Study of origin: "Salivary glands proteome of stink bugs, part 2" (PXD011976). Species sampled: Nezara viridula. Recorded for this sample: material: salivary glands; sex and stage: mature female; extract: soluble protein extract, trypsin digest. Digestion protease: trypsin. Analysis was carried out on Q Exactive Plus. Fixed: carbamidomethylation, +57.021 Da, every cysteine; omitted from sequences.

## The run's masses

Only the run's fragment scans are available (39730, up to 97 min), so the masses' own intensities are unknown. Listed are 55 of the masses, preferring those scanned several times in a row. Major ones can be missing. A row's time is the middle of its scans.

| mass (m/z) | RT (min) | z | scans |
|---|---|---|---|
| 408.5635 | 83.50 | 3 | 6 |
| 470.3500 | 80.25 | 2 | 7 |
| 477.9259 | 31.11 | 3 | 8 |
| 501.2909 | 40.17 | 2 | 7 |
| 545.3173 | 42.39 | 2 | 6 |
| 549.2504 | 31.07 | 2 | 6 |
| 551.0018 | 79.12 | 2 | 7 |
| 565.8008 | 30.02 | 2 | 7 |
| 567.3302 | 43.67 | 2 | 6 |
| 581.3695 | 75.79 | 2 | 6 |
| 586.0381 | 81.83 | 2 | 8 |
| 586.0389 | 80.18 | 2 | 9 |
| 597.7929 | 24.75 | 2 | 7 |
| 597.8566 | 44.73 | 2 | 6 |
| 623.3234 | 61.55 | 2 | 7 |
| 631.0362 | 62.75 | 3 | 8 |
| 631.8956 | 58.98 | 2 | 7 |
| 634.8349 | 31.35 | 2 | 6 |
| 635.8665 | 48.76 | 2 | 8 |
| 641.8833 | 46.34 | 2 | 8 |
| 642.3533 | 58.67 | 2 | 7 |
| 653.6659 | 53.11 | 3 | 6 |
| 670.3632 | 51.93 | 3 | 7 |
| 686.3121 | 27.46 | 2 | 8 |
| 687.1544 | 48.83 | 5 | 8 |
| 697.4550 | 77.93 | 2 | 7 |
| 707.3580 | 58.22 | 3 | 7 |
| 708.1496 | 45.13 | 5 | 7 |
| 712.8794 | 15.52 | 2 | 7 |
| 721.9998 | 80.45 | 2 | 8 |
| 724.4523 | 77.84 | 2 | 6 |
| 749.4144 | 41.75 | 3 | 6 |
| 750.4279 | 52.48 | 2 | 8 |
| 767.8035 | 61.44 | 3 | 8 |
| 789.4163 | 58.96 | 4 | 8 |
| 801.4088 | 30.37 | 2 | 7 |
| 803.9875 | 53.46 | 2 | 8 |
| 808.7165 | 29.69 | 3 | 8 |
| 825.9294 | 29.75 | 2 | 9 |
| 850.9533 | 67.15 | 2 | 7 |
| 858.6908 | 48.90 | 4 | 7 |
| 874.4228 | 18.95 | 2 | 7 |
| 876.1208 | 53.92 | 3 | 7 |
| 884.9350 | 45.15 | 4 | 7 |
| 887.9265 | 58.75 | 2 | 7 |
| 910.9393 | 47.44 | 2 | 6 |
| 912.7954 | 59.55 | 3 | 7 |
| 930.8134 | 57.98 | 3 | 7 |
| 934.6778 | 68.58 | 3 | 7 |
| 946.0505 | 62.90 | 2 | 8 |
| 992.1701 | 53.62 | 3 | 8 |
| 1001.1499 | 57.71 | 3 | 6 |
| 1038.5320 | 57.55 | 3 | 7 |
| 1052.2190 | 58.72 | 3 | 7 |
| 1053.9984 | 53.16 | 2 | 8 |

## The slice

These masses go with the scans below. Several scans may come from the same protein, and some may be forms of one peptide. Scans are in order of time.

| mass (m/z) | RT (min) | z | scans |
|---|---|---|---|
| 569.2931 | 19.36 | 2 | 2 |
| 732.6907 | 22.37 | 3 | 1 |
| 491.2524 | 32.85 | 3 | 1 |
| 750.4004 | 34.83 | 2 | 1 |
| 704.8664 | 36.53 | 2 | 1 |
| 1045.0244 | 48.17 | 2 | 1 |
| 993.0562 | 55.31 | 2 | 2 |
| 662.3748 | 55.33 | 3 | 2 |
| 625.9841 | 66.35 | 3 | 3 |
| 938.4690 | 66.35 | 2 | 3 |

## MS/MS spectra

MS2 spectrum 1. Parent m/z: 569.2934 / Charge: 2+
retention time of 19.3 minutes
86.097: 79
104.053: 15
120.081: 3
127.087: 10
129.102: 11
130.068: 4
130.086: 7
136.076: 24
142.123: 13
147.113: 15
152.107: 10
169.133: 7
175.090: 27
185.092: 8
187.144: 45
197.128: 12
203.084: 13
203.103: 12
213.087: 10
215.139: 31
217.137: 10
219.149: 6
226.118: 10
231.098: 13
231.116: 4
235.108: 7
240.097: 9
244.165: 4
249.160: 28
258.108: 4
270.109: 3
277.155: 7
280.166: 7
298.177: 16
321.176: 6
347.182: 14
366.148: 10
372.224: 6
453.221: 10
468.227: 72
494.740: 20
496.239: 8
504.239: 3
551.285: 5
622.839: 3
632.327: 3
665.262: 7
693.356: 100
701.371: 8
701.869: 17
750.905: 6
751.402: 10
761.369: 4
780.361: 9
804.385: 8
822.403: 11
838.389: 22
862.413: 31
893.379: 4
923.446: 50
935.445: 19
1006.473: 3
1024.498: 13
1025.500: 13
Match: LTTEPQFSSK
Chance of being right: 99%
Fragment matches:
L/I immonium	86.097
F immonium	120.081
y1-H2O	129.102
y1-NH3	130.086
y1	147.113
internal TT-H2O	185.092
a2	187.144
b2-H2O	197.128
internal TT	203.103
internal TE-H2O	213.087
b2	215.139
internal PQ	226.118
internal TE	231.098
internal FS	235.108
b3-H2O	298.177
y3	321.176
y6 2+	347.182
y8-H2O 2+	453.221
y9-NH3 2+	504.239
y6	693.356
y7-H2O	804.385
y7	822.403
y8	923.446
y9	1024.498
y9 isotope	1025.500

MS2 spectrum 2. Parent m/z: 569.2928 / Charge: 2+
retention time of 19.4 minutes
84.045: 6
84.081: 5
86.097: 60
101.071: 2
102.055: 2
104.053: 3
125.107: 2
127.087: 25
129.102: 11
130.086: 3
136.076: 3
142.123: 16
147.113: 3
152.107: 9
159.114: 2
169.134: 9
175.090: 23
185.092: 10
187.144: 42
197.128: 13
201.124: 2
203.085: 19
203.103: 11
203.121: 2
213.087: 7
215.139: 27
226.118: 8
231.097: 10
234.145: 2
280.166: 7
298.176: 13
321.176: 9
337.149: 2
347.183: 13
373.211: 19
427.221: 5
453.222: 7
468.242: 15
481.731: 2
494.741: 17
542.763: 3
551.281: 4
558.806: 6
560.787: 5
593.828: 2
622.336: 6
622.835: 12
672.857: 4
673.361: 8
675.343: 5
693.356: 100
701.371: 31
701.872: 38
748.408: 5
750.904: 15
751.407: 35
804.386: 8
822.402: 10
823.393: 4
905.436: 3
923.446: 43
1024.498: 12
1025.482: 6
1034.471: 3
The same precursor as scan 1 and at about the same time. Recurring here: scan 1's b2, y1, y3, y6, y6 2+, y7, y8 and y9.
Match: LTTEPQFSSK
Chance of being right: 99%
Fragment matches:
E-H2O immonium	84.045
K-NH3 immonium	84.081
L/I immonium	86.097
Q immonium	101.071
E immonium	102.055
y1-H2O	129.102
y1-NH3	130.086
y1	147.113
internal TT-H2O	185.092
a2	187.144
b2-H2O	197.128
internal TT	203.103
internal TE-H2O	213.087
b2	215.139
internal PQ	226.118
internal TE	231.097
y2	234.145
b3-H2O	298.176
y3	321.176
y6 2+	347.183
b4-H2O	427.221
y8-H2O 2+	453.222
y4	468.242
y6-H2O	675.343
y6	693.356
y7-H2O	804.386
y7	822.402
y8-H2O	905.436
y8	923.446
y9	1024.498

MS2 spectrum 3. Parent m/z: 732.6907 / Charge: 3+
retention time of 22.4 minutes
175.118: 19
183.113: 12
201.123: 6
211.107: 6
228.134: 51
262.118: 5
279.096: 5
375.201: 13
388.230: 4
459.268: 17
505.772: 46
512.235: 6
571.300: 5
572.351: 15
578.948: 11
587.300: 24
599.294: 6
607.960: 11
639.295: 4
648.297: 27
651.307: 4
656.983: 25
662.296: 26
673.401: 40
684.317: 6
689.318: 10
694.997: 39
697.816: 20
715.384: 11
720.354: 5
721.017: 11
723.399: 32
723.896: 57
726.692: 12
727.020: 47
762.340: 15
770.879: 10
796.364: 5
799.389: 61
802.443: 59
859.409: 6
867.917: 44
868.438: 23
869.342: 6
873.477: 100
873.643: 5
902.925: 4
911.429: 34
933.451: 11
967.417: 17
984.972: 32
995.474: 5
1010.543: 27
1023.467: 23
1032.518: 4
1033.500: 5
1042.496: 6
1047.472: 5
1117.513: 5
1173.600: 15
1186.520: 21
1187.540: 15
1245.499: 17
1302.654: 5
Match: LNFSHGTHEYHAETIANVR
Chance of being right: 99%
Fragment matches:
y1	175.118
b2-NH3	211.107
b2	228.134
internal NF	262.118
b3	375.201
y3	388.230
y4	459.268
y9 2+	505.772
b9 2+	512.235
a5	571.300
y5	572.351
y10 2+	587.300
b5	599.294
y16 3+	607.960
b6-NH3	639.295
y17 3+	656.983
b11 2+	662.296
y6	673.401
y18 3+	694.997
b12 2+	697.816
y12 2+	720.354
precursor-H2O 3+	726.692
precursor-NH3 3+	727.020
b13 2+	762.340
y13 2+	770.879
y14 2+	799.389
y7	802.443
y15-NH3 2+	859.409
y15 2+	867.917
y8	873.477
y16-NH3 2+	902.925
y16 2+	911.429
y17 2+	984.972
a9	995.474
y9	1010.543
b9	1023.467
y10	1173.600
b10	1186.520
y11	1302.654

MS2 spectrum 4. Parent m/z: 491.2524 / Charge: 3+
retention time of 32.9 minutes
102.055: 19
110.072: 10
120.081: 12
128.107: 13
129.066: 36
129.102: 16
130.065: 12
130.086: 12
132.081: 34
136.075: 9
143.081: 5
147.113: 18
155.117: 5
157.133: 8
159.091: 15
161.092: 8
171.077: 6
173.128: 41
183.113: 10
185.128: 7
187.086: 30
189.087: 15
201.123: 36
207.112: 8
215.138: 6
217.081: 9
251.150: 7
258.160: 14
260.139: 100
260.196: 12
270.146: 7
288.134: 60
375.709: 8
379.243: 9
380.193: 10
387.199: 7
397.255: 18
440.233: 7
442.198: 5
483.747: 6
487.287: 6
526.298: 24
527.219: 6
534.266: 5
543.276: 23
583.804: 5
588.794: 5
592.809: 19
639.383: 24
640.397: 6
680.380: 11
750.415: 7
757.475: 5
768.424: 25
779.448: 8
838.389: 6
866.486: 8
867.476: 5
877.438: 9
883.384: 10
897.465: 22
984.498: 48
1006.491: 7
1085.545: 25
Match: TWVTSEEIEHLK
Chance of being right: 99%
Fragment matches:
E immonium	102.055
H immonium	110.072
y1-H2O	129.102
y1-NH3	130.086
y1	147.113
W immonium	159.091
internal TS-CO	161.092
internal TS-H2O	171.077
internal VT-CO	173.128
internal VT-H2O	183.113
internal TS	189.087
internal VT	201.123
internal SE	217.081
internal HL	251.150
a2	260.139
y2	260.196
b2	288.134
y6-H2O 2+	375.709
y3-H2O	379.243
internal IEH	380.193
b3	387.199
y3	397.255
y7-H2O 2+	440.233
y8-H2O 2+	483.747
y4	526.298
y9-H2O 2+	534.266
y9 2+	543.276
y10-H2O 2+	583.804
y10 2+	592.809
y5	639.383
y6-H2O	750.415
y6	768.424
y7	897.465
y8	984.498
y9	1085.545

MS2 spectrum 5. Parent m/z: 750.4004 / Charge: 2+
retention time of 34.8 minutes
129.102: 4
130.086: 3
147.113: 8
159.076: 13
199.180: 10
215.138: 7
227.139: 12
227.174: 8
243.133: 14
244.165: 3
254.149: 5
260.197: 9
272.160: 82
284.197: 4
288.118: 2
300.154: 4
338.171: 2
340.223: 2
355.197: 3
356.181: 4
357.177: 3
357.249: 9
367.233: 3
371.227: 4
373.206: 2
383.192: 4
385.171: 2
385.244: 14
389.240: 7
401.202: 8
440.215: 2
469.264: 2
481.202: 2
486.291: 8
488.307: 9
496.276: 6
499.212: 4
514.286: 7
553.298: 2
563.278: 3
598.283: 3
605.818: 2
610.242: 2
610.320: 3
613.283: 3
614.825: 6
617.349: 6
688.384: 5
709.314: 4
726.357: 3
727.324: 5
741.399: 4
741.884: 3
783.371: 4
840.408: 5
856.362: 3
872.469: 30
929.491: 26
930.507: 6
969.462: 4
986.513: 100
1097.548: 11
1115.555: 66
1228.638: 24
Match: TGLLEGGPSAEVELK
Chance of being right: 99%
Fragment matches:
y1-H2O	129.102
y1-NH3	130.086
y1	147.113
b2	159.076
internal LL-CO	199.180
internal LE-CO	215.138
internal LL	227.174
internal LE	243.133
a3	244.165
b3-H2O	254.149
y2	260.197
b3	272.160
internal GLL	284.197
internal SAE	288.118
internal LEG	300.154
internal LEGG	357.177
a4	357.249
b4-H2O	367.233
y3-H2O	371.227
internal PSAE	385.171
b4	385.244
y3	389.240
a5	486.291
y4	488.307
b5-H2O	496.276
b5	514.286
b6-H2O	553.298
y12-H2O 2+	605.818
b7-H2O	610.320
internal PSAEVE	613.283
y12 2+	614.825
y5	617.349
y6	688.384
precursor-H2O 2+	741.399
precursor-NH3 2+	741.884
y8	872.469
y9	929.491
y10	986.513
y11-H2O	1097.548
y11	1115.555
y12	1228.638

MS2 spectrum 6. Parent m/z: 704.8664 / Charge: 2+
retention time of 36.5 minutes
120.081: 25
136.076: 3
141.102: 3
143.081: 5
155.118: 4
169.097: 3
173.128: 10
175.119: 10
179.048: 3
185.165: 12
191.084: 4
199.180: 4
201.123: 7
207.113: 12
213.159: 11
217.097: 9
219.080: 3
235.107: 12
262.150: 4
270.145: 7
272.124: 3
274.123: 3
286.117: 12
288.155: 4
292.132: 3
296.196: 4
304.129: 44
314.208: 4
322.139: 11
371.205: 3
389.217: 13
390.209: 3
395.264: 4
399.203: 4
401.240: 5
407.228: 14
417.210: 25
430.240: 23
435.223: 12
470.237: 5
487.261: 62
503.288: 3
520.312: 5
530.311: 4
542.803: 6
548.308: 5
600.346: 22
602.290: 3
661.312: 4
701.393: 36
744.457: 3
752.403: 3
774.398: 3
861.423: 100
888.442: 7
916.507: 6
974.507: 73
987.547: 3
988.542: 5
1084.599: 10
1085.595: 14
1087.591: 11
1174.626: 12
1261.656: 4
Match: FSSIICTIGPASR
Chance of being right: 99%
Fragment matches:
F immonium	120.081
internal PA-CO	141.102
internal PA	169.097
internal SI-CO	173.128
y1	175.119
internal SI	201.123
a2	207.113
b2-H2O	217.097
b2	235.107
y2	262.150
internal SSI-H2O	270.145
internal IC	274.123
internal SSI	288.155
internal SII-H2O	296.196
b3-H2O	304.129
internal SII	314.208
b3	322.139
internal SSII	401.240
a4	407.228
b4-H2O	417.210
y4	430.240
b4	435.223
y5-NH3	470.237
y5	487.261
a5	520.312
b5	548.308
y6	600.346
y7	701.393
y8	861.423
y9	974.507
y10	1087.591
y11	1174.626
y12	1261.656
Probable co-eluting peptide: IVAEAANGPTTPAGDTILLER, 3+, precursor 703.71. Ions: b2 213.159, y6 744.457, y8 916.507, y9 987.547, y10 1084.599

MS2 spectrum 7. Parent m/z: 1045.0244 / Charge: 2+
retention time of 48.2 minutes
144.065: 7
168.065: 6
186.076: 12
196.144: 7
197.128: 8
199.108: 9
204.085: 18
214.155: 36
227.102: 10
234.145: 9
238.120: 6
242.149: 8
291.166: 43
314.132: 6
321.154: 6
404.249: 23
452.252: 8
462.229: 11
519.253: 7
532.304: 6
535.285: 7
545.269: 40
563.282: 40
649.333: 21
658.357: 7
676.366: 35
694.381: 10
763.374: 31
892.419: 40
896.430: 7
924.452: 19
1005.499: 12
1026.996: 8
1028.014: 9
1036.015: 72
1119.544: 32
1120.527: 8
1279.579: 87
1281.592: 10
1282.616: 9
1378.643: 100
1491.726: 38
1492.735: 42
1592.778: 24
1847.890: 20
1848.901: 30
Match: QIGPTTIVCNIENGGMLGSK
Chance of being right: 99%
Fragment matches:
internal PT	199.108
a2	214.155
y2	234.145
b2	242.149
y3	291.166
y4	404.249
y5	535.285
y7	649.333
b7-NH3	694.381
y8	763.374
y9	892.419
y18 2+	924.452
y10	1005.499
precursor-H2O 2+	1036.015
y11	1119.544
y12	1279.579
y13	1378.643
y14	1491.726
y14 isotope	1492.735
y15	1592.778
y18	1847.890
y18 isotope	1848.901

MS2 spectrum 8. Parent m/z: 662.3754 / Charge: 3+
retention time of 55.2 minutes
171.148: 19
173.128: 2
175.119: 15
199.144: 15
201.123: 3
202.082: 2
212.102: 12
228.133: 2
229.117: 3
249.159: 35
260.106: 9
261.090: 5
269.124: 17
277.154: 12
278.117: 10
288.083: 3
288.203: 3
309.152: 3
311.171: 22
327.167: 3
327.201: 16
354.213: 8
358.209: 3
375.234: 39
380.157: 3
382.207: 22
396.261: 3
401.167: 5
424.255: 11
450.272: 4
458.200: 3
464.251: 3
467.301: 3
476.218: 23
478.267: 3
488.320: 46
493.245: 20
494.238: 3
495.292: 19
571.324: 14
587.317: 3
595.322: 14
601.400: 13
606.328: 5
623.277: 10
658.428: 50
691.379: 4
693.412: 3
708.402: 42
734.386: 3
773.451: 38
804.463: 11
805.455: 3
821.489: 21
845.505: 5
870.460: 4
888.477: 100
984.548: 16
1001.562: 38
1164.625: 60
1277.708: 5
Match: VVQPGNLIYIDDGLISLR
Chance of being right: 99%
Fragment matches:
a2	171.148
internal IS-CO	173.128
y1	175.119
b2	199.144
internal IS	201.123
internal VQ	228.133
internal ID	229.117
internal IY-CO	249.159
internal PGN	269.124
internal IY	277.154
internal DDG	288.083
y2	288.203
b3	327.201
y3-NH3	358.209
y3	375.234
internal VQPG	382.207
a4	396.261
internal IDDG	401.167
b4	424.255
b5-NH3	464.251
y4	488.320
internal PGNLI	495.292
b6	595.322
y5	601.400
y6	658.428
b7-NH3	691.379
b7	708.402
y7	773.451
b8-NH3	804.463
b8	821.489
y8-H2O	870.460
y8	888.477
b9	984.548
y9	1001.562
y10	1164.625
y11	1277.708

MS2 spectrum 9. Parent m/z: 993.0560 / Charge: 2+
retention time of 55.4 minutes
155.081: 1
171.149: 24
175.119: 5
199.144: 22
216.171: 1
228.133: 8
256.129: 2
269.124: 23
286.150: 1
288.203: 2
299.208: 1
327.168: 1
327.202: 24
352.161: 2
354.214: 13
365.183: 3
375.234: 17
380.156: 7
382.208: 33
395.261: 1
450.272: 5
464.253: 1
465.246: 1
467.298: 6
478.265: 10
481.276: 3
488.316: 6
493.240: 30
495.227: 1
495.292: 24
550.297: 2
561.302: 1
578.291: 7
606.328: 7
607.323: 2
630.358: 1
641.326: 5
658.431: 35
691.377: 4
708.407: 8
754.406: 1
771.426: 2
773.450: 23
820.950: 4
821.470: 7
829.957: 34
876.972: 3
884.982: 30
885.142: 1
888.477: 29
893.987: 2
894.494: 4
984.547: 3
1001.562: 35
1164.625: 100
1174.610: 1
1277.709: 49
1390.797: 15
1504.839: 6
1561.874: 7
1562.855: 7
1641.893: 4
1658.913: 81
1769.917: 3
The same neutral mass as scan 8, in a different charge state and at about the same time. The peaks in common include that scan's y2, y3, y4, y7, y8, y9, y10 and y11.
Match: VVQPGNLIYIDDGLISLR
Chance of being right: 99%
Fragment matches:
internal PG	155.081
a2	171.149
y1	175.119
b2	199.144
internal VQ	228.133
internal PGN	269.124
y2	288.203
a3	299.208
b3	327.202
y3	375.234
internal VQPG	382.208
b5-NH3	464.253
b5	481.276
y4	488.316
internal PGNLI	495.292
b6-NH3	578.291
y11-H2O 2+	630.358
b7-NH3	691.377
b7	708.407
y7	773.450
y15-H2O 2+	820.950
y15 2+	829.957
y16-H2O 2+	884.982
y8	888.477
y16 2+	893.987
y16 2+ isotope	894.494
b9	984.547
y9	1001.562
y10	1164.625
y11	1277.709
y12	1390.797
y13	1504.839
y15-NH3	1641.893
y15	1658.913

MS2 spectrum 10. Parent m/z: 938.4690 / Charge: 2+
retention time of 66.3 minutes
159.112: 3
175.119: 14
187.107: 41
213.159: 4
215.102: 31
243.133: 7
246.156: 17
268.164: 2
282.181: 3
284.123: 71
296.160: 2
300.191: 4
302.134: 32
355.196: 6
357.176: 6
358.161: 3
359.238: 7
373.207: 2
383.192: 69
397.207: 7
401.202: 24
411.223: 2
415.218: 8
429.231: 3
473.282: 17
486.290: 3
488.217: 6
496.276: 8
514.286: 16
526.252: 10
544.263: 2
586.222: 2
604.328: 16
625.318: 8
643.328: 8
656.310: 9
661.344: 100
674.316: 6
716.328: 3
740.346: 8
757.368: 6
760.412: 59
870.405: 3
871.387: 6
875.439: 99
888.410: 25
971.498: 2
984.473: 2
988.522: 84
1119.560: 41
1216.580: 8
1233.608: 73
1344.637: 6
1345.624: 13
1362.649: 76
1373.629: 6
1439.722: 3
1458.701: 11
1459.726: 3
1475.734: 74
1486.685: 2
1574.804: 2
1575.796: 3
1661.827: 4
Match: DVSVLENMIDVGMNIAR
Chance of being right: 99%
Fragment matches:
y1	175.119
a2	187.107
internal VL	213.159
b2	215.102
internal LE	243.133
y2	246.156
internal SVL-H2O	282.181
b3-H2O	284.123
internal SVL	300.191
b3	302.134
internal LEN	357.176
y3	359.238
a4	373.207
b4-H2O	383.192
b4	401.202
internal SVLE	429.231
y4	473.282
a5	486.290
internal LENM	488.217
b5-H2O	496.276
b5	514.286
y5	604.328
b6-H2O	625.318
b6	643.328
y6	661.344
b7-NH3	740.346
b7	757.368
y7	760.412
b8-H2O	870.405
b8-NH3	871.387
y8	875.439
b8	888.410
y9-NH3	971.498
b9-NH3	984.473
y9	988.522
y10	1119.560
y11-NH3	1216.580
y11	1233.608
y12-H2O	1344.637
y12-NH3	1345.624
y12	1362.649
y13-NH3	1458.701
y13	1475.734
y14	1574.804
y14 isotope	1575.796
y15	1661.827

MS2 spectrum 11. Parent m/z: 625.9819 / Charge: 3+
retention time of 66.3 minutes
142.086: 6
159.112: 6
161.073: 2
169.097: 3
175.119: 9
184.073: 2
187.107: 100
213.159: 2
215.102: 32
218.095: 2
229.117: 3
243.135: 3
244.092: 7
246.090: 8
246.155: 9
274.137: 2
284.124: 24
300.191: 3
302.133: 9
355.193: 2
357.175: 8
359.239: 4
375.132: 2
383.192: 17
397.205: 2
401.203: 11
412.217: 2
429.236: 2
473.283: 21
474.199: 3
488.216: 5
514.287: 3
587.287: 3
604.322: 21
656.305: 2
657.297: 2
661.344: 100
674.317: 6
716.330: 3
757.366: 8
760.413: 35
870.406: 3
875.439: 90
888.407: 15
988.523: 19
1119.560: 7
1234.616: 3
The same neutral mass as scan 10, at another charge and at about the same time. The peaks in common include that scan's y3, y4, y5, y6, y7, y8, y9 and y10.
Match: DVSVLENMIDVGMNIAR
Chance of being right: 99%
Fragment matches:
y1	175.119
a2	187.107
internal VL	213.159
b2	215.102
internal NM-CO	218.095
internal ID	229.117
internal LE	243.135
internal EN	244.092
internal NM	246.090
y2	246.155
a3	274.137
b3-H2O	284.124
internal SVL	300.191
b3	302.133
internal LEN	357.175
y3	359.239
internal ENM	375.132
b4-H2O	383.192
b4	401.203
internal SVLE	429.236
y4	473.283
internal NMID	474.199
internal LENM	488.216
b5	514.287
y5	604.322
y6	661.344
b7	757.366
y7	760.413
b8-H2O	870.406
y8	875.439
b8	888.407
y9	988.523
y10	1119.560

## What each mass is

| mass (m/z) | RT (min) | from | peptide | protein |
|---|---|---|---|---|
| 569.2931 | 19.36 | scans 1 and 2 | LTTEPQFSSK | Pyruvate kinase (A0A9P0MR38) |
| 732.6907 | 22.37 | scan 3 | LNFSHGTHEYHAETIANVR | Pyruvate kinase (A0A9P0MR38) |
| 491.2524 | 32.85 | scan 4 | TWVTSEEIEHLK | Pyruvate kinase (A0A9P0MR38) |
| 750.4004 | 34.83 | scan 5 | TGLLEGGPSAEVELK | Pyruvate kinase (A0A9P0MR38) |
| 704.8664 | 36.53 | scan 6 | FSSIICTIGPASR | Pyruvate kinase (A0A9P0MR38) |
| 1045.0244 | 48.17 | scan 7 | QIGPTTIVCNIENGGMLGSK | Pyruvate kinase (A0A9P0MR38) |
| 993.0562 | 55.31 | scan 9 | VVQPGNLIYIDDGLISLR | Pyruvate kinase (A0A9P0MR38) |
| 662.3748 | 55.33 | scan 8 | VVQPGNLIYIDDGLISLR | Pyruvate kinase (A0A9P0MR38) |
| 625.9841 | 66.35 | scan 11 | DVSVLENMIDVGMNIAR | Pyruvate kinase (A0A9P0MR38) |
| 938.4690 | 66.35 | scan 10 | DVSVLENMIDVGMNIAR | Pyruvate kinase (A0A9P0MR38) |

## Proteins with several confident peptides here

- Scans 1, 2, 3, 4, 5, 6, 7, 8, 9, 10 and 11: 8 peptides of Pyruvate kinase (NEZAVI_LOCUS10826, A0A9P0MR38). These scans cover residues 2-13, 51-99, 128-142, 149-158, 174-191 and 194-213 of its 551 residues.